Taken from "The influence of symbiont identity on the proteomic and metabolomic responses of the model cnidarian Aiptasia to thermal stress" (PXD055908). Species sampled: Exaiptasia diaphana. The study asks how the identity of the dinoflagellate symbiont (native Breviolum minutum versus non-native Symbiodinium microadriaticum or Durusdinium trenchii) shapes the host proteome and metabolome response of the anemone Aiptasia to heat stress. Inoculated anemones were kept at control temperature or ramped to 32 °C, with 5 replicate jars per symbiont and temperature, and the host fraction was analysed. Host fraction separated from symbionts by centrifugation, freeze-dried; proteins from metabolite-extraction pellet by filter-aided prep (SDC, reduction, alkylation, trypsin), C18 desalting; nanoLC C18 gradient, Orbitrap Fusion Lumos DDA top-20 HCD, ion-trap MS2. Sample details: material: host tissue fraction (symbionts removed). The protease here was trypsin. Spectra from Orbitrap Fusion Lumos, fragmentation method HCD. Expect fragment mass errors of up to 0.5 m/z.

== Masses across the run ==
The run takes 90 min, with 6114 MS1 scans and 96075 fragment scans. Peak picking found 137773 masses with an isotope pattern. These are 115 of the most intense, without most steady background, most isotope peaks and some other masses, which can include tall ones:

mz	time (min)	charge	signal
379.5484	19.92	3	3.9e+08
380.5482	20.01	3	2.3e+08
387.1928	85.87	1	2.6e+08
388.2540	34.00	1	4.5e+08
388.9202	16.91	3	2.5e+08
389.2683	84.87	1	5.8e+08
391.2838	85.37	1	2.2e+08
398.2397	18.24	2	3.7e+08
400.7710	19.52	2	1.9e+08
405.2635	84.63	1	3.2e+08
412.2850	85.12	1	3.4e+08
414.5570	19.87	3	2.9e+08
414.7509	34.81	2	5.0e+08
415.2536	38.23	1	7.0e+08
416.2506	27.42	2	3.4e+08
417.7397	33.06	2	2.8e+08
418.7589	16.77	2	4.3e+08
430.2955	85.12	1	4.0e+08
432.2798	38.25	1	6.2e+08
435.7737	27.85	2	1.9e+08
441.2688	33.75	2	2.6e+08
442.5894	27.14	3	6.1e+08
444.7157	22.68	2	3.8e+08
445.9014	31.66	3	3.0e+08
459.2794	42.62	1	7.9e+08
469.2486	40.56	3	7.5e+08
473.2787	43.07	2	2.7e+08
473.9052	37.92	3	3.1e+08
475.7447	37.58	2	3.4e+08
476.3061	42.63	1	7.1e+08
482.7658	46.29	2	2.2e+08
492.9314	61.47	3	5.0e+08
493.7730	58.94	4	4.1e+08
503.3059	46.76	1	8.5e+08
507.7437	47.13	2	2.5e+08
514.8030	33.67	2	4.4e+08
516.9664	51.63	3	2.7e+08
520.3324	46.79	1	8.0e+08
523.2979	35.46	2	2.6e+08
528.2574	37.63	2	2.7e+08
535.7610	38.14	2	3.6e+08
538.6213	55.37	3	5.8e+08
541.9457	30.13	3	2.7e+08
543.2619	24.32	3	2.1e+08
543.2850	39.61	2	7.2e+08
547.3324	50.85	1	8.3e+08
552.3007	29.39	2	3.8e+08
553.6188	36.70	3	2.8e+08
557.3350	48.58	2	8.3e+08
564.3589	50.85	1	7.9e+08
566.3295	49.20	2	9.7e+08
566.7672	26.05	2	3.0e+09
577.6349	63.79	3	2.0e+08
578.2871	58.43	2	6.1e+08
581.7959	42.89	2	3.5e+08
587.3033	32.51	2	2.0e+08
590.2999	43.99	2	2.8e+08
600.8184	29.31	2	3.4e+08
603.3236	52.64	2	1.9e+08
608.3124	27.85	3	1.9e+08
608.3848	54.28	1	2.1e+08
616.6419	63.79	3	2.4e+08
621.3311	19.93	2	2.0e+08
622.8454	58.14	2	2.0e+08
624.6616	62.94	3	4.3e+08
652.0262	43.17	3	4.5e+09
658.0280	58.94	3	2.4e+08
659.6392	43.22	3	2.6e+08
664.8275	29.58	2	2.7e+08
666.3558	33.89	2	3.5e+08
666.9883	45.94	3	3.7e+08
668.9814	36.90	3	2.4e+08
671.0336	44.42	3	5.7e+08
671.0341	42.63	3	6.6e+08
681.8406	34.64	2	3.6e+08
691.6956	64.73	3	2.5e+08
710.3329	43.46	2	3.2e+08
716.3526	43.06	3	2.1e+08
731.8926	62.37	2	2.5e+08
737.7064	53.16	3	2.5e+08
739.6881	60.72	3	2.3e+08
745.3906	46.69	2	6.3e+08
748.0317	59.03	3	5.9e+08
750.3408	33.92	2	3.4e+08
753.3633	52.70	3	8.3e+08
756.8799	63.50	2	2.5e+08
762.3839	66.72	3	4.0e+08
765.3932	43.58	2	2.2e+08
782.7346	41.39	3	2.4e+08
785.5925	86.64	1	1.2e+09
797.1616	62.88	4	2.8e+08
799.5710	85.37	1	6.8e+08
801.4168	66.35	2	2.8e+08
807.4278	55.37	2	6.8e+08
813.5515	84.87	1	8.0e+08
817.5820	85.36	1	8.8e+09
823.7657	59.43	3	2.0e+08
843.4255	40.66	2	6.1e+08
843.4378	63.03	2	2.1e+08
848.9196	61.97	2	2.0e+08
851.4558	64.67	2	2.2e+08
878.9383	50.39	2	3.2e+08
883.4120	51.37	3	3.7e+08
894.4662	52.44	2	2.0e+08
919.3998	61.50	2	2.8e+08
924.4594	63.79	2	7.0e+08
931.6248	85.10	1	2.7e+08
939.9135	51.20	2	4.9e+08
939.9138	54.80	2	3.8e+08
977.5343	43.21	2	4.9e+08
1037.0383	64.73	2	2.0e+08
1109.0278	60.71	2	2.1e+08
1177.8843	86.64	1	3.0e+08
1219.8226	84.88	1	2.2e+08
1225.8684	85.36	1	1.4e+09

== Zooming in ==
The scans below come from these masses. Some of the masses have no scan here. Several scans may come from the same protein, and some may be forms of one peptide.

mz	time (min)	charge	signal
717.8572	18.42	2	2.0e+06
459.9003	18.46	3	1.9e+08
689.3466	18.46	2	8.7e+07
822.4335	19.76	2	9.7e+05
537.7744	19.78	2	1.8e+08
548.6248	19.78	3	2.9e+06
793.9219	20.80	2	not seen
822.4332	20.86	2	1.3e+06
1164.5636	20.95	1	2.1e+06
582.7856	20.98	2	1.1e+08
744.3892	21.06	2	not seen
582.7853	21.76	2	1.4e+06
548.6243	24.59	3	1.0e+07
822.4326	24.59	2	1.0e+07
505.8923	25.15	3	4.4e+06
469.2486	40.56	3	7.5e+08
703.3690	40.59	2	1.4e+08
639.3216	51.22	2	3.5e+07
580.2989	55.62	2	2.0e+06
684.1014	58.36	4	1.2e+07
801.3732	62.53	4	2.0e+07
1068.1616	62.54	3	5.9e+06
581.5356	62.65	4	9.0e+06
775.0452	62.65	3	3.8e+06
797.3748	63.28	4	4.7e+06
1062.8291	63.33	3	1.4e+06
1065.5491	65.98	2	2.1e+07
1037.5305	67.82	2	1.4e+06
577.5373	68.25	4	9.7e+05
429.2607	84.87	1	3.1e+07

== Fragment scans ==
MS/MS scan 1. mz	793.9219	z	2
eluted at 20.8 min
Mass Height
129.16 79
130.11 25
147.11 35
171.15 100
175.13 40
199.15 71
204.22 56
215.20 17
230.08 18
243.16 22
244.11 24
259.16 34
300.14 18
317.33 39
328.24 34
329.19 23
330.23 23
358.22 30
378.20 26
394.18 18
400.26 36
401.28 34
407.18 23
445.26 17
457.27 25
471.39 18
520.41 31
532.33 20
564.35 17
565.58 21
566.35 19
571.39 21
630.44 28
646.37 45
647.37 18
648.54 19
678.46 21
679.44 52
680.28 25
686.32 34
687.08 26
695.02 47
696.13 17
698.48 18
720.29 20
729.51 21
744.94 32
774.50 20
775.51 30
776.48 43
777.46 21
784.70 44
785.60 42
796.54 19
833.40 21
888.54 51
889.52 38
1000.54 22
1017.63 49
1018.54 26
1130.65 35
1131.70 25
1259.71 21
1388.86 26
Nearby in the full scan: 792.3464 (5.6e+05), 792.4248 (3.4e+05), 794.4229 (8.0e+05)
Ranking:
  VVEELENKNSQLGK	high, 99%
From: Myosin heavy chain (A0A913XA98)
Fragment ions: y1 = 147.11; y2 = 204.22; y3 = 317.33; y4 = 445.26; y5 = 532.33; y6 = 646.37; y7 = 774.50; y8 = 888.54; y9 = 1017.63; y10 = 1130.65; y11 = 1259.71; y11++ = 630.44; y12 = 1388.86; y12++ = 695.02; b2 = 199.15; b3 = 328.24; b4 = 457.27; b8++ = 471.39; y1-H2O = 129.16; y9-NH3 = 1000.54; a2 = 171.15; a3 or y3-NH3 = 300.14; precursor-H2O++ = 784.70; y6 M+1 = 647.37; y9 M+1 = 1018.54; y10 M+1 = 1131.70

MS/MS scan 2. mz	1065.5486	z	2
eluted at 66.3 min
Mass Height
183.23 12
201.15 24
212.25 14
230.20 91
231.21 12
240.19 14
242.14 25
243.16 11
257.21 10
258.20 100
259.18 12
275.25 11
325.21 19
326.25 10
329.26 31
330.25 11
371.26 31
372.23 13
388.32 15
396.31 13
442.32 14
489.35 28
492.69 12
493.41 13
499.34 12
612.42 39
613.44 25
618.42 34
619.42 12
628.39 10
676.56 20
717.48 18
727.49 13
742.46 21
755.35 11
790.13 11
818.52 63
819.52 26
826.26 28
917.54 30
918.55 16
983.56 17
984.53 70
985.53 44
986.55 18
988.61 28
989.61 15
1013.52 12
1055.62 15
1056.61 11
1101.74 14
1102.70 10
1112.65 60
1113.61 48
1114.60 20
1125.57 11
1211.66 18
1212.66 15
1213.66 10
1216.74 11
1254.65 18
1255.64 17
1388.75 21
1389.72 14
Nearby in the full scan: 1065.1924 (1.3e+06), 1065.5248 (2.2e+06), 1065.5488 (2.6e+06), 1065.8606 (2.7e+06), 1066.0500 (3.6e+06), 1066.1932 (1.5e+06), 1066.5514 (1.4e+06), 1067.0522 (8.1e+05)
Ranking:
  [Carbamidomethyl]-SLLQNEGDDLAVTVETLQK	medium, 70%
From: Myosin heavy chain (A0A913XA98), if the peptide is right
Fragment ions: y2 = 275.25; y3 = 388.32; y4 = 489.35; y5 = 618.42; y6 = 717.48; y7 = 818.52; y8 = 917.54; y9 = 988.61; y10 = 1101.74; y11 = 1216.74; y13 = 1388.75; b2 = 258.20; b3 = 371.26; b4 = 499.34; b6 = 742.46; y2-H2O = 257.21; y18-H2O++ = 984.53; b2-H2O = 240.19; b10-NH3 = 1125.57; a2 = 230.20; y5 M+1 = 619.42; y7 M+1 = 819.52; y8 M+1 = 918.55; y9 M+1 = 989.61; y10 M+1 = 1102.70; y13 M+1 = 1389.72

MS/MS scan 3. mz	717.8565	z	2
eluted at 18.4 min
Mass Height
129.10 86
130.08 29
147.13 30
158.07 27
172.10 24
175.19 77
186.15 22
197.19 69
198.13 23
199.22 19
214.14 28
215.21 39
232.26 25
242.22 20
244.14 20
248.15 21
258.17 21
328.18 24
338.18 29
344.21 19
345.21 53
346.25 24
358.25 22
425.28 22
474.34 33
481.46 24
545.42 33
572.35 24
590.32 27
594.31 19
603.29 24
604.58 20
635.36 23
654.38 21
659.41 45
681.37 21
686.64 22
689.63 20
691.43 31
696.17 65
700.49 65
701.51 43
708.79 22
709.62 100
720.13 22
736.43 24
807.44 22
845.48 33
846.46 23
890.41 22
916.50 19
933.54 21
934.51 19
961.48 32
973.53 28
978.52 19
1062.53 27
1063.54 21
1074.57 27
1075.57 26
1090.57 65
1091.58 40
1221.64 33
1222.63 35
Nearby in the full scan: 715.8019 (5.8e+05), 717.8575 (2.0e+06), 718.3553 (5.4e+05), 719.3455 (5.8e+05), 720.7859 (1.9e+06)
Ranking:
  GRFTQE[Carbamidomethyl]NAELGR	medium, 75%
From: Myosin heavy chain (A0A913XA98), if the peptide is right
Fragment ions: y1 = 175.19; y2 = 232.26; y3 = 345.21; y4 = 474.34; y5 = 545.42; y6 = 659.41; y7 = 845.48; y8 = 973.53; y9 = 1074.57; y10 = 1221.64; y11++ = 689.63; b2 = 214.14; b5 = 590.32; b7 = 890.41; b8 = 961.48; b8++ = 481.46; b9 = 1090.57; y2-NH3 = 215.21; b2-NH3 = 197.19; b3-NH3 = 344.21; b5-H2O = 572.35; a2 = 186.15; a8 = 933.54; a9 = 1062.53; precursor-H2O++ = 708.79; b9 M+1 = 1091.58

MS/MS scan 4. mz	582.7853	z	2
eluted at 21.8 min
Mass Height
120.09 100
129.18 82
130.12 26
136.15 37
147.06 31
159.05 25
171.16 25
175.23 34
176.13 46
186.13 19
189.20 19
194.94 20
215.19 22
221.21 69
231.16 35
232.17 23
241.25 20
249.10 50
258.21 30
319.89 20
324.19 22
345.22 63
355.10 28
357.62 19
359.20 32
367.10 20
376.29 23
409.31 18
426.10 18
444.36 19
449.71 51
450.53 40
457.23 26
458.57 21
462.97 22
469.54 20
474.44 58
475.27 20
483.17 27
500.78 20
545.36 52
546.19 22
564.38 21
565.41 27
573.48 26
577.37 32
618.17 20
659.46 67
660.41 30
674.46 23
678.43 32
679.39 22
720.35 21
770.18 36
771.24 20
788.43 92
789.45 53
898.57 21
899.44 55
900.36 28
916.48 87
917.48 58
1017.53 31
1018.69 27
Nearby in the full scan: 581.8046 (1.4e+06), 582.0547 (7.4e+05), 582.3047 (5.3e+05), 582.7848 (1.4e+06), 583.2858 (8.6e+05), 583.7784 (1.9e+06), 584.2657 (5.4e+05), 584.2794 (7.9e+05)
Ranking:
  FTQENAELGR	high, 99%
From: Myosin heavy chain (A0A913XA98)
Fragment ions: y1 = 175.23; y2 = 232.17; y3 = 345.22; y4 = 474.44; y5 = 545.36; y6 = 659.46; y7 = 788.43; y8 = 916.48; y9 = 1017.53; b2 = 249.10; y2-NH3 = 215.19; y4-NH3 = 457.23; b2-H2O = 231.16; b3-H2O = 359.20; a2 = 221.21; y4 M+1 = 475.27; y5 M+1 = 546.19; y6 M+1 = 660.41; y7 M+1 = 789.45; y8 M+1 = 917.48

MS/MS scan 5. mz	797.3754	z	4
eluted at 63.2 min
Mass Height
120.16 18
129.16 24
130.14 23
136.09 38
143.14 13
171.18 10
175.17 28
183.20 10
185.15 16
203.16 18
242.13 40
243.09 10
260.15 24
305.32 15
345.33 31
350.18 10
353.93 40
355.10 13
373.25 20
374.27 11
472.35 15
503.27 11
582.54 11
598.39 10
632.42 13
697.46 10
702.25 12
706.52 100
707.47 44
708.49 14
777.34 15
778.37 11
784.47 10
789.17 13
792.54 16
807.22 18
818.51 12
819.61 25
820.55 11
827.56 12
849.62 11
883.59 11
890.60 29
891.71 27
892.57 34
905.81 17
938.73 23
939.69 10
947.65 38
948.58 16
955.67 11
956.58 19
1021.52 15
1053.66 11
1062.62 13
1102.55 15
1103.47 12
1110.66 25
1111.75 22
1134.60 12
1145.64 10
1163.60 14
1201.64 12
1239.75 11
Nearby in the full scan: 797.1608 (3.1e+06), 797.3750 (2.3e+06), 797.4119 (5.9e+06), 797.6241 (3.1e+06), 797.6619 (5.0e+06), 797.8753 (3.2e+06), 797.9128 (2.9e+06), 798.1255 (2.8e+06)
Ranking:
  LKNLEADYDTLQENFEELEDGKADMQK	high, 99%
From: Myosin heavy chain (A0A913XA98)
Fragment ions: y7 = 777.34; y8 = 892.57; y9 = 1021.52; y10 = 1134.60; y14++ = 827.56; b2 = 242.13; b5 = 598.39; b7 = 784.47; b8 = 947.65; b9 = 1062.62; b10 = 1163.60; b10++ = 582.54; y4-H2O = 503.27; b10-H2O = 1145.64; imm F = 120.16; imm Y = 136.09; b8 M+1 = 948.58

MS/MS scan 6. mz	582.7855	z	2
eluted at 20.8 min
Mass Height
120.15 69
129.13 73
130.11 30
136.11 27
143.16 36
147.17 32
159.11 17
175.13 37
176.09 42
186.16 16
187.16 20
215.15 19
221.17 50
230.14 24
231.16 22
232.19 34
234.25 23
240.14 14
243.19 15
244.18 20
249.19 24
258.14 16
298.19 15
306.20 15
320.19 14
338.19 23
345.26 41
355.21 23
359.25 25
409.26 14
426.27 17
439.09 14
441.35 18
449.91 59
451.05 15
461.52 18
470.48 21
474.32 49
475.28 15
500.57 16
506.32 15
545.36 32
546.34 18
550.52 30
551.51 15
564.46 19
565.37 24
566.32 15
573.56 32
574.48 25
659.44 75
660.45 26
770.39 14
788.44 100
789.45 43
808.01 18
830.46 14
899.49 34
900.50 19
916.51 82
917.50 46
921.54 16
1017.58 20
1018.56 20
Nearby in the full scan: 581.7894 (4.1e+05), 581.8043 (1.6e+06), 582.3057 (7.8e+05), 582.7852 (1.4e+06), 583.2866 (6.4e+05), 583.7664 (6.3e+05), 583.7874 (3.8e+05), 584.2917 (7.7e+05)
Same precursor as scan 4. Shared peaks include that scan's y2, y3, y4, y5, y6, y7, y8 and y9.
Ranking:
  FTQENAELGR	high, 99%
From: Myosin heavy chain (A0A913XA98)
Fragment ions: y1 = 175.13; y2 = 232.19; y3 = 345.26; y4 = 474.32; y5 = 545.36; y6 = 659.44; y7 = 788.44; y8 = 916.51; y9 = 1017.58; b2 = 249.19; b4 = 506.32; y2-NH3 = 215.15; y7-H2O = 770.39; b3-H2O = 359.25; a2 = 221.17; precursor-H2O++ = 573.56; y4 M+1 = 475.28; y6 M+1 = 660.45; y7 M+1 = 789.45; y8 M+1 = 917.50

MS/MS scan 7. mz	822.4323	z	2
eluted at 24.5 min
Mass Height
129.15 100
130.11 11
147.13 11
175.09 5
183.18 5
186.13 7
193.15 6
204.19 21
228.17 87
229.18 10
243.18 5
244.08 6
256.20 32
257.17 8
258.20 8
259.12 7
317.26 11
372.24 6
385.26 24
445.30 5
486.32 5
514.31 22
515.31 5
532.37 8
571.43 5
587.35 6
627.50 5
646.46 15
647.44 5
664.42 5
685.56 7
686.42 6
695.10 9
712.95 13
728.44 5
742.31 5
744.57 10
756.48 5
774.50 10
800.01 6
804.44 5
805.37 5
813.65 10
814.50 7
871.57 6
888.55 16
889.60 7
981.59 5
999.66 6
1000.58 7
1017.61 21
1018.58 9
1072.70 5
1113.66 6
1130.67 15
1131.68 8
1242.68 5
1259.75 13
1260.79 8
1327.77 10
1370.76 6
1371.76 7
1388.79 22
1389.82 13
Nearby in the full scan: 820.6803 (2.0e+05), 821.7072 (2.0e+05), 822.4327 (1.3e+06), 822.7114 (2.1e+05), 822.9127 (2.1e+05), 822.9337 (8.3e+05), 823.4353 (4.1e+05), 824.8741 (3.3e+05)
Relative to scan 1, this peptide measures about 57.02 Da heavier. Recurring here: that scan's y6, y7, y8, y9, y10, y11, y12 and y12++. Shifted by that mass: that scan's b2 to 256.20, b3 to 385.26, b4 to 514.31.
Ranking:
  [Carbamidomethyl]-VVEELENKNSQLGK	fairly high, 85%
From: Myosin heavy chain (A0A913XA98)
Fragment ions: y1 = 147.13; y2 = 204.19; y3 = 317.26; y4 = 445.30; y5 = 532.37; y6 = 646.46; y7 = 774.50; y8 = 888.55; y9 = 1017.61; y10 = 1130.67; y11 = 1259.75; y12 = 1388.79; y12++ = 695.10; y13++ = 744.57; b2 = 256.20; b3 = 385.26; b4 = 514.31; b5 = 627.50; b11 = 1327.77; b11++ = 664.42; y2-H2O = 186.13; y8-NH3 = 871.57; y9-H2O = 999.66; y9-NH3 = 1000.58; y10-NH3 = 1113.66; y11-NH3 = 1242.68; y12-H2O = 1370.76; y12-NH3 = 1371.76; b8-NH3 = 981.59; a1 = 129.15; a2 = 228.17; a4 = 486.32; a6 = 728.44; precursor-H2O++ = 813.65; y6 M+1 = 647.44; y8 M+1 = 889.60; y9 M+1 = 1018.58; y10 M+1 = 1131.68; y11 M+1 = 1260.79; y12 M+1 = 1389.82

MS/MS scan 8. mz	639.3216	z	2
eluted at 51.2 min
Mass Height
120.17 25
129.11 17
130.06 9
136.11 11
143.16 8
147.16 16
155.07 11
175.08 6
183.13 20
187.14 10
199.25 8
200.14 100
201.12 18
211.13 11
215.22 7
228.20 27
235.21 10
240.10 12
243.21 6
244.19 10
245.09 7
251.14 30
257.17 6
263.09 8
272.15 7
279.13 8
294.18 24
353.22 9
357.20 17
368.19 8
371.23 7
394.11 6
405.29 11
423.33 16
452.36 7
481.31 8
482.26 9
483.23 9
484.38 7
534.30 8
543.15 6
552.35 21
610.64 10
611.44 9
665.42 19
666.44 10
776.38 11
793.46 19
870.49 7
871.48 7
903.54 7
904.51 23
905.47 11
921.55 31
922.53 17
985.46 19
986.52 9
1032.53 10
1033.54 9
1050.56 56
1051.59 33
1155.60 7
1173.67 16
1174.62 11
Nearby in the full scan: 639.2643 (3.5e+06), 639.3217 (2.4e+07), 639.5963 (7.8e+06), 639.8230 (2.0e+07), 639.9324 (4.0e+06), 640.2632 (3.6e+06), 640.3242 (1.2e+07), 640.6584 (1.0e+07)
Ranking:
  NLEQQLEEFK	high, 99%
From: Myosin heavy chain (A0A913XA98)
Fragment ions: y1 = 147.16; y2 = 294.18; y3 = 423.33; y4 = 552.35; y5 = 665.42; y6 = 793.46; y7 = 921.55; y8 = 1050.56; b2 = 228.20; b3 = 357.20; y1-H2O = 129.11; y3-H2O = 405.29; y4-H2O = 534.30; y6-NH3 = 776.38; y7-H2O = 903.54; y7-NH3 = 904.51; y7-H2O++ = 452.36; y8-H2O = 1032.53; b2-NH3 = 211.13; a2 = 200.14; imm F = 120.17; y5 M+1 = 666.44; y7-NH3 M+1 = 905.47; y7 M+1 = 922.53; y8 M+1 = 1051.59

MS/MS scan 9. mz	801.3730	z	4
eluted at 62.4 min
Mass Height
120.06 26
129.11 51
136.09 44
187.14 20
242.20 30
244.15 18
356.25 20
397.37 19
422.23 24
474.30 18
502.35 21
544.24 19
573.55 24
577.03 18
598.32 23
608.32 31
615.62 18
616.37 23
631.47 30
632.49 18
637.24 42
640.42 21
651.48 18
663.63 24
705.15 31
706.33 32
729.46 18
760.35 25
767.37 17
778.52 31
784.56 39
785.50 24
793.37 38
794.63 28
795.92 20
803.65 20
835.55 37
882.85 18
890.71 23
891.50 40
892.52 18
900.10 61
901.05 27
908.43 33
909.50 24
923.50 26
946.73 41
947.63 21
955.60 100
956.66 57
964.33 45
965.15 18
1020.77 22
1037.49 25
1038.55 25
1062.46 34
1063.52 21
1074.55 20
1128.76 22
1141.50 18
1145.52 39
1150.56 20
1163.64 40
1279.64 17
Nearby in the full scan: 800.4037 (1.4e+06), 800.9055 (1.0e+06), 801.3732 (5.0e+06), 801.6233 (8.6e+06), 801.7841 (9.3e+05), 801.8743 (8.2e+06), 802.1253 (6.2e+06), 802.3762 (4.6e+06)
Against scan 5, this peptide measures about 15.99 Da heavier. Recurring here: that scan's b2, b5, b7, b9 and b10. Shifted by that mass, divided by the ion's charge: scan 5's y7 to 793.37, y8 to 908.43, y9 to 1037.49, y10 to 1150.56, y14++ to 835.55.
Ranking:
  LKNLEADYDTLQENFEELEDGKADM[Oxidation]QK	high, 99%
From: Myosin heavy chain (A0A913XA98)
Fragment ions: y3 = 422.23; y5 = 608.32; y7 = 793.37; y7++ = 397.37; y8 = 908.43; y9 = 1037.49; y10 = 1150.56; y11 = 1279.64; y11++ = 640.42; y13++ = 778.52; y14++ = 835.55; y15++ = 900.10; y16++ = 964.33; y17++ = 1020.77; y19++ = 1128.76; b2 = 242.20; b3 = 356.25; b5 = 598.32; b7 = 784.56; b8++ = 474.30; b9 = 1062.46; b10 = 1163.64; y1-H2O = 129.11; b6-H2O = 651.48; b10-H2O = 1145.52; b18-H2O++ = 1074.55; b13++ or b7-NH3 = 767.37; imm F = 120.06; imm Y = 136.09; b7 M+1 = 785.50; y8 M+1 = 909.50; b9 M+1 = 1063.52

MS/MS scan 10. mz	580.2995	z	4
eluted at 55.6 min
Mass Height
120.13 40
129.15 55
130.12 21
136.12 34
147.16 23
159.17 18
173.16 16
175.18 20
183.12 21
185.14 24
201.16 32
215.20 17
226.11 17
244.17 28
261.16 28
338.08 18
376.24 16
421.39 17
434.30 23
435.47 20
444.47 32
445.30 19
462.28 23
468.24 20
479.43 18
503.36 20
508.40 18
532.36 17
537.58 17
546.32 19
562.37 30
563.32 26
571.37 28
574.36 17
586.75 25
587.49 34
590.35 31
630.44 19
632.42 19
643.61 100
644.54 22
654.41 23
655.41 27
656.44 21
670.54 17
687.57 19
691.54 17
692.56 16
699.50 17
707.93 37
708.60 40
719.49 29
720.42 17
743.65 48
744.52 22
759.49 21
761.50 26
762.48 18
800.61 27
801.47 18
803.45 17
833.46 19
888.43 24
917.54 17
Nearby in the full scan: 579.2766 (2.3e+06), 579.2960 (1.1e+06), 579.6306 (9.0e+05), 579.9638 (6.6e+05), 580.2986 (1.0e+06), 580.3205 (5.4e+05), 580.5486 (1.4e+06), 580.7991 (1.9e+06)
Ranking:
  GRFTQENAELGRVVEELENK	high, 99%
From: Myosin heavy chain (A0A913XA98)
Fragment ions: y1 = 147.16; y2 = 261.16; y4 = 503.36; y5 = 632.42; y6 = 761.50; y11++ = 643.61; y12++ = 707.93; y13++ = 743.65; y14++ = 800.61; b4 = 462.28; b5 = 590.35; b7 = 833.46; y1-H2O = 129.15; y2-NH3 = 244.17; a4 = 434.30; imm F = 120.13

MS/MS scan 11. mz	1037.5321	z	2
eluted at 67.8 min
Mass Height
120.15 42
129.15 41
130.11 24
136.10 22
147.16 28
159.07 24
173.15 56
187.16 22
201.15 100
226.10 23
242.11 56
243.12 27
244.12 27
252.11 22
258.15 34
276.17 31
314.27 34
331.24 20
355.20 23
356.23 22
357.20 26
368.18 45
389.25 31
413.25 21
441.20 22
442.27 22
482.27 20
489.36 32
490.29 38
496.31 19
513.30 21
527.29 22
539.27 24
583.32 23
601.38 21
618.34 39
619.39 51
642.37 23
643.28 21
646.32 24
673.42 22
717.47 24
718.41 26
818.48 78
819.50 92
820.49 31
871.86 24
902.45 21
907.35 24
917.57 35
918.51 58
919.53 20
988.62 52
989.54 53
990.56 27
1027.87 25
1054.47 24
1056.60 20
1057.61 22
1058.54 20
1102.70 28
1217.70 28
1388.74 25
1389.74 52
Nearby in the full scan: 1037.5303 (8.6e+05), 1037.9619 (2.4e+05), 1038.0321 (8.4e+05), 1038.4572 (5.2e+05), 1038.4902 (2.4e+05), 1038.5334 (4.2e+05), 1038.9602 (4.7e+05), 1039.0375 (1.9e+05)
Ranking:
  SLLQNEGDDLAVTVETLQ[Deamidated]K	high, 99%
From: Myosin heavy chain (A0A913XA98)
Fragment ions: y1 = 147.16; y2 = 276.17; y3 = 389.25; y4 = 490.29; y5 = 619.39; y6 = 718.41; y7 = 819.50; y8 = 918.51; y9 = 989.54; y10 = 1102.70; y11 = 1217.70; y13 = 1389.74; b2 = 201.15; b3 = 314.27; b4 = 442.27; y1-H2O = 129.15; y2-H2O = 258.15; y5-H2O = 601.38; b5-NH3 = 539.27; a2 = 173.15; y7 M+1 = 820.49; y8 M+1 = 919.53; y9 M+1 = 990.56

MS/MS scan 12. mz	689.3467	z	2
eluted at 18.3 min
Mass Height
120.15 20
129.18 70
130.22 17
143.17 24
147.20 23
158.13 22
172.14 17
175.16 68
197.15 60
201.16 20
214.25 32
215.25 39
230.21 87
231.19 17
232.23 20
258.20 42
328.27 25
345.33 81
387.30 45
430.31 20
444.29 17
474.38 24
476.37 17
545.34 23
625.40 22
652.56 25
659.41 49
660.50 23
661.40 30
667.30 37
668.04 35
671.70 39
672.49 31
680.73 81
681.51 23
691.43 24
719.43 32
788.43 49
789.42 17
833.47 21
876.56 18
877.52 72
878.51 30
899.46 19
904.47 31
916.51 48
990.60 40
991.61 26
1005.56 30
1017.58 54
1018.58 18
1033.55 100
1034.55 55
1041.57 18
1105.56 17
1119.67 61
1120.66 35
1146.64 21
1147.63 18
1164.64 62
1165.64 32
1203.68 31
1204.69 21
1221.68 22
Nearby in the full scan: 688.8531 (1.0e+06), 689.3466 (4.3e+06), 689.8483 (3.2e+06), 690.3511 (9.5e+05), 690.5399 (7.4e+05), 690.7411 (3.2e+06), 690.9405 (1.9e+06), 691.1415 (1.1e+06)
Compared with scan 6, the neutral mass is about 213.12 Da heavier. Shared peaks include that scan's y2, y3, y4, y5, y6, y7, y8 and y9. Shifted by that mass: that scan's b4 to 719.43 (b6 here).
Ranking:
  GRFTQENAELGR	high, 99%
From: Myosin heavy chain (A0A913XA98)
Fragment ions: y1 = 175.16; y2 = 232.23; y3 = 345.33; y4 = 474.38; y5 = 545.34; y6 = 659.41; y7 = 788.43; y8 = 916.51; y9 = 1017.58; y10 = 1164.64; b2 = 214.25; b6 = 719.43; b7 = 833.47; b8 = 904.47; b9 = 1033.55; b10 = 1146.64; b11 = 1203.68; y1-NH3 = 158.13; y3-NH3 = 328.27; y8-NH3 = 899.46; b2-NH3 = 197.15; b4-H2O = 444.29; a6 = 691.43; a9 = 1005.56; precursor-H2O++ = 680.73; imm F = 120.15; y6 M+1 = 660.50; y7 M+1 = 789.42; y9 M+1 = 1018.58; b9 M+1 = 1034.55; y10 M+1 = 1165.64; b11 M+1 = 1204.69

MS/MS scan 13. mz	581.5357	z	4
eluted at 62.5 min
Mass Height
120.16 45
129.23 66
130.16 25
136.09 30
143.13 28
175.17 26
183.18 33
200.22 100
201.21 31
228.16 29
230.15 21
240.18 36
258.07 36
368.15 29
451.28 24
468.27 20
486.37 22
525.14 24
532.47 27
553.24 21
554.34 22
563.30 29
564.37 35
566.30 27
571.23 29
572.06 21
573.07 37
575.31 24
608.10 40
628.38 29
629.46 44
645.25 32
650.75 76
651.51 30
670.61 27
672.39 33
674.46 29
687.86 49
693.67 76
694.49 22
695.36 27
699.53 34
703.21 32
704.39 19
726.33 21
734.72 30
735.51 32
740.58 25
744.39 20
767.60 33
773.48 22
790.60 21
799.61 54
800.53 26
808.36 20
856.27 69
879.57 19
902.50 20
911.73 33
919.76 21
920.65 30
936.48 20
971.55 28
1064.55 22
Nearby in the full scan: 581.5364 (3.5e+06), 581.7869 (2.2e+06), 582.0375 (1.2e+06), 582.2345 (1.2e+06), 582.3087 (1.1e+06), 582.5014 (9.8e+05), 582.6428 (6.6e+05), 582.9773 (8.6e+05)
Ranking:
  NLEQQLEEFKKQLEDEM[Oxidation]R	high, 99%
From: Myosin heavy chain (A0A913XA98)
Fragment ions: y1 = 175.17; y3 = 451.28; y5 = 695.36; y6 = 808.36; y7 = 936.48; y8 = 1064.55; y10++ = 670.61; y11++ = 734.72; y12++ = 799.61; y13++ = 856.27; y13+++ = 571.23; y16+++ = 699.53; b2 = 228.16; b6 = 726.33; b14++ = 879.57; b4-NH3 = 468.27; a2 = 200.22; y4 or b9++ = 566.30; imm F = 120.16

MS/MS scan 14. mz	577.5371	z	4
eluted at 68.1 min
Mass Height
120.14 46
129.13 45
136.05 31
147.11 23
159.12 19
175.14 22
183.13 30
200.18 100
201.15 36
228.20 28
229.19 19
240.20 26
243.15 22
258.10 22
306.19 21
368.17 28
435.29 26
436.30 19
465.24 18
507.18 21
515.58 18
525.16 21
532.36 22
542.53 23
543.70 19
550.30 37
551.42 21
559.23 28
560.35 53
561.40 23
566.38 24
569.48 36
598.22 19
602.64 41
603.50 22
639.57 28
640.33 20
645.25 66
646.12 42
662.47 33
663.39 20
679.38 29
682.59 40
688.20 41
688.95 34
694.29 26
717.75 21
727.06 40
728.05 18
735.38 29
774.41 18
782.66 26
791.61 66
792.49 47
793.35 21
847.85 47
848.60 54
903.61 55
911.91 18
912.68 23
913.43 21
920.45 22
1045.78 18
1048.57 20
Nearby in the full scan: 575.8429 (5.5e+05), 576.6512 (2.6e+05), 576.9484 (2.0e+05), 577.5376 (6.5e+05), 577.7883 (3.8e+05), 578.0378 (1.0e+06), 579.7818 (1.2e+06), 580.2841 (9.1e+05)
Against scan 13, this peptide measures about 15.99 Da lighter. Shared peaks include scan 13's b2 and y1. Shifted by that mass, divided by the ion's charge: scan 13's y3 to 435.29, y5 to 679.38, y7 to 920.45, y8 to 1048.57, y10++ to 662.47.
Ranking:
  NLEQQLEEFKKQLEDEMR	high, 99%
From: Myosin heavy chain (A0A913XA98)
Fragment ions: y1 = 175.14; y2 = 306.19; y3 = 435.29; y4 = 550.30; y5 = 679.38; y7 = 920.45; y8 = 1048.57; y10++ = 662.47; y11++ = 727.06; y12++ = 791.61; y13++ = 847.85; y14++ = 911.91; b2 = 228.20; b9++ = 566.38; y4-H2O = 532.36; y6-H2O = 774.41; a2 = 200.18; y16+++ or b11++ = 694.29; imm F = 120.14

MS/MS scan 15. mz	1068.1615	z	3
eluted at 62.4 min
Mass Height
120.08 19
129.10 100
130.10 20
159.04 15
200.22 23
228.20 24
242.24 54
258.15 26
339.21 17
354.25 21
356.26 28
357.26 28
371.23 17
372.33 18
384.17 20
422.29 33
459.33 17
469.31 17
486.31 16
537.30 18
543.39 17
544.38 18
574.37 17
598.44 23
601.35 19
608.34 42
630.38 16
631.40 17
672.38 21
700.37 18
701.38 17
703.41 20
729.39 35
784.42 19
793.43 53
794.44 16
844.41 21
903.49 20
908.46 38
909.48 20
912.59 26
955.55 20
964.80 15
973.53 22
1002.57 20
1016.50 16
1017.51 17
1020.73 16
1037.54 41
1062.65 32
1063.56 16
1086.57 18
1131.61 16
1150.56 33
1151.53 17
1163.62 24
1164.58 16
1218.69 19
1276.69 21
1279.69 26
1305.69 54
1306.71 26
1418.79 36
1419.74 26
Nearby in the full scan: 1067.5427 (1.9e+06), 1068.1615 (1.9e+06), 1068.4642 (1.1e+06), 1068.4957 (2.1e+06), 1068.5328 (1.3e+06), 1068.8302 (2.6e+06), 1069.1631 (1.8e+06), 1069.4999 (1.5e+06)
Same neutral mass as scan 9, at another charge and at about the same time. Shared peaks include scan 9's y3, y5, y7, y8, y9, y10, y11 and y17++.
Ranking:
  LKNLEADYDTLQENFEELEDGKADM[Oxidation]QK	high, 99%
From: Myosin heavy chain (A0A913XA98)
Fragment ions: y3 = 422.29; y4 = 537.30; y5 = 608.34; y7 = 793.43; y8 = 908.46; y9 = 1037.54; y10 = 1150.56; y11 = 1279.69; y17++ = 1020.73; b2 = 242.24; b3 = 356.26; b4 = 469.31; b5 = 598.44; b7 = 784.42; b10 = 1163.62; b11 = 1276.69; y1-H2O = 129.10; y2-NH3 = 258.15; b3-NH3 = 339.21; imm F = 120.08; y7 M+1 = 794.44; y8 M+1 = 909.48; y10 M+1 = 1151.53; b10 M+1 = 1164.58

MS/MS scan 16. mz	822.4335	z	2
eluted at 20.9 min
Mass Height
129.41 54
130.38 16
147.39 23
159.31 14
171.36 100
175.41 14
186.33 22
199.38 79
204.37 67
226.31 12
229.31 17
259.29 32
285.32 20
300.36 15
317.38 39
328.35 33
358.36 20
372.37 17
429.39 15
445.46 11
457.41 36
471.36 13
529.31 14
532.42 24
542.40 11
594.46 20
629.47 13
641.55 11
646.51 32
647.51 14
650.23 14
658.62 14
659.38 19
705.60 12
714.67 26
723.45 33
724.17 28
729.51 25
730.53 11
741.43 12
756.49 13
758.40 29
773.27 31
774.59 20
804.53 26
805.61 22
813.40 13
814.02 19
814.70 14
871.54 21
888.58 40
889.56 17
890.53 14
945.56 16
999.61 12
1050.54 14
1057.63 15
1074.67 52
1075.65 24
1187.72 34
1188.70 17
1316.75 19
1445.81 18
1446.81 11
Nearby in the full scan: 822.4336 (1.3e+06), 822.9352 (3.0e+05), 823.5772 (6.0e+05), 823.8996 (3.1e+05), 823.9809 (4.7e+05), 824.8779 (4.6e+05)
The same precursor as scan 7, but 4 min earlier. A modification may sit on another residue here, which would move the fragments between the two sites. The peaks in common include scan 7's y1, y2, y3, y4, y5, y6, y7 and y8.
Ranking:
  VVEELE[Carbamidomethyl]NKNSQLGK	medium, 75%
From: Myosin heavy chain (A0A913XA98), if the peptide is right
Fragment ions: y1 = 147.39; y2 = 204.37; y3 = 317.38; y4 = 445.46; y5 = 532.42; y6 = 646.51; y7 = 774.59; y8 = 888.58; y9 = 1074.67; y10 = 1187.72; y10++ = 594.46; y11 = 1316.75; y12 = 1445.81; y12++ = 723.45; y13++ = 773.27; b2 = 199.38; b3 = 328.35; b4 = 457.41; b6 = 756.49; y2-H2O = 186.33; y6-NH3 = 629.47; y9-NH3 = 1057.63; y12-H2O++ = 714.67; a2 = 171.36; a4 = 429.39; a5 = 542.40; a3 or y3-NH3 = 300.36; precursor-H2O++ = 813.40; y6 M+1 = 647.51; y8 M+1 = 889.56; y9 M+1 = 1075.65; y10 M+1 = 1188.70; y12 M+1 = 1446.81

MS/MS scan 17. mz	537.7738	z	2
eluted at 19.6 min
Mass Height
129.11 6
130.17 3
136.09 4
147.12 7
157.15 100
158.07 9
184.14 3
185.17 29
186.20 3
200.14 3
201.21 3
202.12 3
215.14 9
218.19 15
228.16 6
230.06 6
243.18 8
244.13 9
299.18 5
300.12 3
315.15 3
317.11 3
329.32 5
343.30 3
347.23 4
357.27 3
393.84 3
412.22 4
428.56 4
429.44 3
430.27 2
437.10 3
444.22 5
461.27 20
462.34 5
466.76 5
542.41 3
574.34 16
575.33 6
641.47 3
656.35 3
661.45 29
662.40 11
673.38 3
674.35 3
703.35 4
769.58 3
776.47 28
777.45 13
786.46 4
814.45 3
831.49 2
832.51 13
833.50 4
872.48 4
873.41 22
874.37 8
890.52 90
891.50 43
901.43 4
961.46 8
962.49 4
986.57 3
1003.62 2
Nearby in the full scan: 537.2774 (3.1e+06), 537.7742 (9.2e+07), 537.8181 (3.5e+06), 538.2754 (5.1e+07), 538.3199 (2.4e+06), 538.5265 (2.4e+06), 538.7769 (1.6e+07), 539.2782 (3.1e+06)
Ranking:
  ALNDSLNEAK	high, 99%
From: Myosin heavy chain (A0A913XA98)
Fragment ions: y1 = 147.12; y2 = 218.19; y3 = 347.23; y4 = 461.27; y5 = 574.34; y6 = 661.45; y7 = 776.47; y8 = 890.52; y9 = 1003.62; b2 = 185.17; b3 = 299.18; y1-H2O = 129.11; y2-H2O = 200.14; y2-NH3 = 201.21; y4-NH3 = 444.22; y8-H2O = 872.48; y8-NH3 = 873.41; y9-NH3 = 986.57; a2 = 157.15; y4 M+1 = 462.34; y5 M+1 = 575.33; y6 M+1 = 662.40; y7 M+1 = 777.45; y8-NH3 M+1 = 874.37; y8 M+1 = 891.50

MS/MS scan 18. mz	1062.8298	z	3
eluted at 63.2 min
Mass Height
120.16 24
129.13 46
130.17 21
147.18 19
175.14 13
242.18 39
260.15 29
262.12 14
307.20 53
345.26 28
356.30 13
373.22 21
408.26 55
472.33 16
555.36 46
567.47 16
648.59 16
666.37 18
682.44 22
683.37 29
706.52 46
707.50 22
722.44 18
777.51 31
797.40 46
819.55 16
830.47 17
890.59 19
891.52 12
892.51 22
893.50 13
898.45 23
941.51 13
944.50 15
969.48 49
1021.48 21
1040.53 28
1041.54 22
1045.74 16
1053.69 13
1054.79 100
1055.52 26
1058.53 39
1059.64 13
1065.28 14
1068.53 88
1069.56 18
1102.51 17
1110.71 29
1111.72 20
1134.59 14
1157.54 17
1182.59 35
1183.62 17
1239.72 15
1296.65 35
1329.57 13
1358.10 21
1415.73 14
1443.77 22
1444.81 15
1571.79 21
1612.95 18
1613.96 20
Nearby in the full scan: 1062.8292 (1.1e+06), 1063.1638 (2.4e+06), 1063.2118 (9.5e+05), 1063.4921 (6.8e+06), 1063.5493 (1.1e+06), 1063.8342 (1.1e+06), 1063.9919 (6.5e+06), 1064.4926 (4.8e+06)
Same neutral mass as scan 5, in a different charge state and at about the same time. The peaks in common include scan 5's b2, y7, y8, y9 and y10.
Ranking:
  LKNLEADYDTLQENFEELEDGKADMQK	fairly high, 90%
From: Myosin heavy chain (A0A913XA98)
Fragment ions: y1 = 147.18; y7 = 777.51; y8 = 892.51; y9 = 1021.48; y10 = 1134.59; y24+++ = 944.50; b2 = 242.18; b3 = 356.30; y1-H2O = 129.13; imm F = 120.16; y8 M+1 = 893.50

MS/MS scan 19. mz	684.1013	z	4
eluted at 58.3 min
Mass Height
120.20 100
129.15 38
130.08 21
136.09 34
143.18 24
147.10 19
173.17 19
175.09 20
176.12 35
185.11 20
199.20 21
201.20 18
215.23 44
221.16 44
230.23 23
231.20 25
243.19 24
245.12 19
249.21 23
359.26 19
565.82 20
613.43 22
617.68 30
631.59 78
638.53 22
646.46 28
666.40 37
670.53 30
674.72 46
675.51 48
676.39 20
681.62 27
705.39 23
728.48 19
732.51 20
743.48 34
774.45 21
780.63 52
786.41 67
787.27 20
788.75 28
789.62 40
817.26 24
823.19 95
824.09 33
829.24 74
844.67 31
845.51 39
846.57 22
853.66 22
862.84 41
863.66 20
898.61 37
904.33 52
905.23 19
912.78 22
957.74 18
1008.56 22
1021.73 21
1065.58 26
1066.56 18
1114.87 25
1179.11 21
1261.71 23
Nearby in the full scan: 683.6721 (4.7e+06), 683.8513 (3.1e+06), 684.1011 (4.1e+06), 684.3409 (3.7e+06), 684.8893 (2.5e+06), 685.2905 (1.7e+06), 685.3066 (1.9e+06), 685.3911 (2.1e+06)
Ranking:
  FTQENAELGRVVEELENKNSQLGK isolated at M+1	fairly high, 90%
From: Myosin heavy chain (A0A913XA98)
Fragment ions: y1 = 147.10; y6 = 646.46; y7 = 774.45; y10++ = 565.82; y17+++ = 638.53; y18++ = 1021.73; y18+++ = 681.62; y19+++ = 705.39; y20+++ = 743.48; y21++ = 1179.11; y21+++ = 786.41; b2 = 249.21; y1-H2O = 129.15; b2-H2O = 231.20; b3-H2O = 359.26; a2 = 221.16; b13-H2O++ or b19-H2O+++ = 728.48; y23+++ or b23+++ = 862.84; imm F = 120.20

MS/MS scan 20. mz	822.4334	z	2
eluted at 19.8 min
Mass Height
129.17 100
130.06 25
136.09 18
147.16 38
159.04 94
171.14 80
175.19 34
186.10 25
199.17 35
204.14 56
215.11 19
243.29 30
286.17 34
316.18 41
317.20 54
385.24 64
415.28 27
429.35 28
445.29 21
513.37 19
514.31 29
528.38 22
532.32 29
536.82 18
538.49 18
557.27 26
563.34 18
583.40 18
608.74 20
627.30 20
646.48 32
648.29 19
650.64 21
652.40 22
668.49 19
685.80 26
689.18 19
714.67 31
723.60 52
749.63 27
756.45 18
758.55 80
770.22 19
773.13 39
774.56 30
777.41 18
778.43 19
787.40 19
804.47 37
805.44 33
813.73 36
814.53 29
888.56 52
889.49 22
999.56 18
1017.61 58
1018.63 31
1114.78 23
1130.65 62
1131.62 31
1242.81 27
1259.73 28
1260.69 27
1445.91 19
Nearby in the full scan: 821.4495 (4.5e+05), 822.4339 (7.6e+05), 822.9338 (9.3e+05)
The same precursor as scan 7, but 5 min earlier. A modification may sit on another residue here, which would move the fragments between the two sites. Shared peaks include scan 7's y4, y5, y6, y7, y8, y9, y10 and y11.
Ranking:
  VVE[Carbamidomethyl]ELENKNSQLGK	fairly high, 90%
From: Myosin heavy chain (A0A913XA98)
Fragment ions: y1 = 147.16; y2 = 204.14; y3 = 317.20; y4 = 445.29; y5 = 532.32; y6 = 646.48; y7 = 774.56; y8 = 888.56; y9 = 1017.61; y10 = 1130.65; y11 = 1259.73; y12++ = 723.60; y13++ = 773.13; b2 = 199.17; b3 = 385.24; b4 = 514.31; b5 = 627.30; b6 = 756.45; b13++ = 749.63; y1-H2O = 129.17; y2-H2O = 186.10; y9-H2O = 999.56; a2 = 171.14; precursor-H2O++ = 813.73; y8 M+1 = 889.49; y9 M+1 = 1018.63; y10 M+1 = 1131.62; y11 M+1 = 1260.69

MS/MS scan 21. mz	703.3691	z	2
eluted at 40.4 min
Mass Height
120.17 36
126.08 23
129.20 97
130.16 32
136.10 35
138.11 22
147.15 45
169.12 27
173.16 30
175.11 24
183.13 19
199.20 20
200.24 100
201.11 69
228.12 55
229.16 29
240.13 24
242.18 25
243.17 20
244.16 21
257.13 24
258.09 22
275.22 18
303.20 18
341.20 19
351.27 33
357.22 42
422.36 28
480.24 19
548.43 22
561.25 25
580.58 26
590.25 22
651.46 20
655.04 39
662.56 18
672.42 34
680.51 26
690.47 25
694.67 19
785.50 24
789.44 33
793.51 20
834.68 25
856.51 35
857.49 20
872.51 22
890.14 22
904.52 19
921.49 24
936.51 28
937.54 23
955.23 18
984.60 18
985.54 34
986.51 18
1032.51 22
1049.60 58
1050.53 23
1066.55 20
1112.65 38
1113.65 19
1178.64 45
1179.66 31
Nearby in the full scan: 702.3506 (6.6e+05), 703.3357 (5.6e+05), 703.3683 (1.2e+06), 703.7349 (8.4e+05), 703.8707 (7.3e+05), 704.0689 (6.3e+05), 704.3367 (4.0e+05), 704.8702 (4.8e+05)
Against scan 8, the neutral mass is about 128.10 Da heavier. The peaks in common include scan 8's b2, b3 and y1. Moved by the same mass: that scan's y2 to 422.36 (y3 here), y4 to 680.51 (y5 here), y5 to 793.51 (y6 here), y6 to 921.49 (y7 here), y7 to 1049.60 (y8 here).
Ranking:
  NLEQQLEEFKK	high, 99%
From: Myosin heavy chain (A0A913XA98)
Fragment ions: y1 = 147.15; y2 = 275.22; y3 = 422.36; y5 = 680.51; y6 = 793.51; y7 = 921.49; y8 = 1049.60; y9 = 1178.64; b2 = 228.12; b3 = 357.22; b8 = 984.60; y1-H2O = 129.20; y7-NH3 = 904.52; a2 = 200.24; precursor-H2O++ = 694.67; imm F = 120.17; y8 M+1 = 1050.53; y9 M+1 = 1179.66

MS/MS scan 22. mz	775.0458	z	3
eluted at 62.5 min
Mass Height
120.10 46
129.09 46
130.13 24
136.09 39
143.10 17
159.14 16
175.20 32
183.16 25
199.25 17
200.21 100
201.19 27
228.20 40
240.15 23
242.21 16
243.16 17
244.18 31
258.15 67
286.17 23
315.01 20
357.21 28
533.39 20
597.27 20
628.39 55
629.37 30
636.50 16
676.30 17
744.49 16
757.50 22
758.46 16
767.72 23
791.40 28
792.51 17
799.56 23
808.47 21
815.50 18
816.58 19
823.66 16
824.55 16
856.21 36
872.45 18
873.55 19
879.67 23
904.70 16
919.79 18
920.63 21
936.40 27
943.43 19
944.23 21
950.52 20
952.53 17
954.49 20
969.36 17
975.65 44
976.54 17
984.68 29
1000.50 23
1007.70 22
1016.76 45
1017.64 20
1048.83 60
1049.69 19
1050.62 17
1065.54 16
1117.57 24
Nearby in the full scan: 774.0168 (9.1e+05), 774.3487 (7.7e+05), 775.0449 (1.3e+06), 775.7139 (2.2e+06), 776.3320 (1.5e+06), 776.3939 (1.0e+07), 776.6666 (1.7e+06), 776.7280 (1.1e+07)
Same neutral mass as scan 13, in a different charge state and at about the same time. The peaks in common include scan 13's b2, b14++, y1, y6, y7, y12++ and y13++.
Ranking:
  NLEQQLEEFKKQLEDEM[Oxidation]R	high, 99%
From: Myosin heavy chain (A0A913XA98)
Fragment ions: y1 = 175.20; y6 = 808.47; y7 = 936.40; y12++ = 799.56; y13++ = 856.21; y16++ = 1048.83; b2 = 228.20; b3 = 357.21; b14++ = 879.67; y6-NH3 = 791.40; a2 = 200.21; imm F = 120.10; y6-NH3 M+1 = 792.51

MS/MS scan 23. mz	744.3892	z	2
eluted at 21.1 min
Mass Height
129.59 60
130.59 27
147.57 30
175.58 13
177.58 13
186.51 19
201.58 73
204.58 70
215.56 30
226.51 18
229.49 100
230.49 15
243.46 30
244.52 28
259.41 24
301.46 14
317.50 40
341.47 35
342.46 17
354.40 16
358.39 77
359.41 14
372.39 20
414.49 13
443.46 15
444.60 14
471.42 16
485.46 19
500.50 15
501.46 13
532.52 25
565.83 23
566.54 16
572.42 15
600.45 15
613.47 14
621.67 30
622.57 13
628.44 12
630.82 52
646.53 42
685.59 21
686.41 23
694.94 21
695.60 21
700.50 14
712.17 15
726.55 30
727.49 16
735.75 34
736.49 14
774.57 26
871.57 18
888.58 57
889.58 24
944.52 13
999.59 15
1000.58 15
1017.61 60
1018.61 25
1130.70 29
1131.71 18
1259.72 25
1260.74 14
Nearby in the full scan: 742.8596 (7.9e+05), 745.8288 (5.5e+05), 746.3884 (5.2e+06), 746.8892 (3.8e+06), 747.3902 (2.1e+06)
Compared with scan 1, this peptide measures about 99.07 Da lighter. Recurring here: that scan's y6, y7, y8, y9, y10, y11, y11++ and y12++. Moved by the same mass: scan 1's b3 to 229.49 (b2 here), b4 to 358.39 (b3 here).
Ranking:
  VEELENKNSQLGK	high, 99%
From: Myosin heavy chain (A0A913XA98)
Fragment ions: y2 = 204.58; y3 = 317.50; y5 = 532.52; y6 = 646.53; y7 = 774.57; y8 = 888.58; y9 = 1017.61; y10 = 1130.70; y11 = 1259.72; y11++ = 630.82; y12++ = 694.94; b2 = 229.49; b3 = 358.39; b4 = 471.42; b5 = 600.45; y6-H2O = 628.44; y8-NH3 = 871.57; a4 = 443.46; a5 = 572.42; precursor-H2O++ = 735.75; b3 M+1 = 359.41; y8 M+1 = 889.58; y9 M+1 = 1018.61; y10 M+1 = 1131.71; y11 M+1 = 1260.74

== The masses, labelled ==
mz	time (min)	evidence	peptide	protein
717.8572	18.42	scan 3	GRFTQE[Carbamidomethyl]NAELGR (uncertain)	Myosin heavy chain (A0A913XA98), if the peptide is right
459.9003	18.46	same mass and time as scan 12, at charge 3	GRFTQENAELGR	Myosin heavy chain (A0A913XA98)
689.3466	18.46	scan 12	GRFTQENAELGR	Myosin heavy chain (A0A913XA98)
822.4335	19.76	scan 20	VVE[Carbamidomethyl]ELENKNSQLGK	Myosin heavy chain (A0A913XA98)
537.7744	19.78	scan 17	ALNDSLNEAK	Myosin heavy chain (A0A913XA98)
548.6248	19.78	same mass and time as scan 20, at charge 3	VVE[Carbamidomethyl]ELENKNSQLGK	Myosin heavy chain (A0A913XA98)
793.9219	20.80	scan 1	VVEELENKNSQLGK	Myosin heavy chain (A0A913XA98)
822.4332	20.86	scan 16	VVEELE[Carbamidomethyl]NKNSQLGK (uncertain)	Myosin heavy chain (A0A913XA98), if the peptide is right
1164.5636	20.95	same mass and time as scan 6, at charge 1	FTQENAELGR	Myosin heavy chain (A0A913XA98)
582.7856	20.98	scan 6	FTQENAELGR	Myosin heavy chain (A0A913XA98)
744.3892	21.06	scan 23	VEELENKNSQLGK	Myosin heavy chain (A0A913XA98)
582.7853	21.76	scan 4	FTQENAELGR	Myosin heavy chain (A0A913XA98)
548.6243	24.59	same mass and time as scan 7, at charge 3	[Carbamidomethyl]-VVEELENKNSQLGK	Myosin heavy chain (A0A913XA98)
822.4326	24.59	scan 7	[Carbamidomethyl]-VVEELENKNSQLGK	Myosin heavy chain (A0A913XA98)
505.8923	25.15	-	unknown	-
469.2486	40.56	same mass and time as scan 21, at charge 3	NLEQQLEEFKK	Myosin heavy chain (A0A913XA98)
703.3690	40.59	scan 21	NLEQQLEEFKK	Myosin heavy chain (A0A913XA98)
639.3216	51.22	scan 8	NLEQQLEEFK	Myosin heavy chain (A0A913XA98)
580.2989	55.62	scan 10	GRFTQENAELGRVVEELENK	Myosin heavy chain (A0A913XA98)
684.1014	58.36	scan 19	FTQENAELGRVVEELENKNSQLGK isolated at M+1	Myosin heavy chain (A0A913XA98)
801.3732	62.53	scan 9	LKNLEADYDTLQENFEELEDGKADM[Oxidation]QK	Myosin heavy chain (A0A913XA98)
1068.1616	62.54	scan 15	LKNLEADYDTLQENFEELEDGKADM[Oxidation]QK	Myosin heavy chain (A0A913XA98)
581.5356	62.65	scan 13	NLEQQLEEFKKQLEDEM[Oxidation]R	Myosin heavy chain (A0A913XA98)
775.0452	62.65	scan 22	NLEQQLEEFKKQLEDEM[Oxidation]R	Myosin heavy chain (A0A913XA98)
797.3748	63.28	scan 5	LKNLEADYDTLQENFEELEDGKADMQK	Myosin heavy chain (A0A913XA98)
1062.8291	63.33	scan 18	LKNLEADYDTLQENFEELEDGKADMQK	Myosin heavy chain (A0A913XA98)
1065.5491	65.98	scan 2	[Carbamidomethyl]-SLLQNEGDDLAVTVETLQK (uncertain)	Myosin heavy chain (A0A913XA98), if the peptide is right
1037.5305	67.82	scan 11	SLLQNEGDDLAVTVETLQ[Deamidated]K	Myosin heavy chain (A0A913XA98)
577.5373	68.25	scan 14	NLEQQLEEFKKQLEDEMR	Myosin heavy chain (A0A913XA98)
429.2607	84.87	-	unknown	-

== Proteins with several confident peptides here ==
- Scans 1, 4, 5, 6, 7, 8, 9, 10, 11, 12, 13, 14, 15, 17, 18, 19, 20, 21, 22 and 23: 12 peptides of Myosin heavy chain (A0A913XA98). These scans cover residues 1208-1226, 1237-1246, 1264-1289, 1293-1310 and 1319-1345 of its 1944 residues. Scans 2, 3 and 16 may belong here too.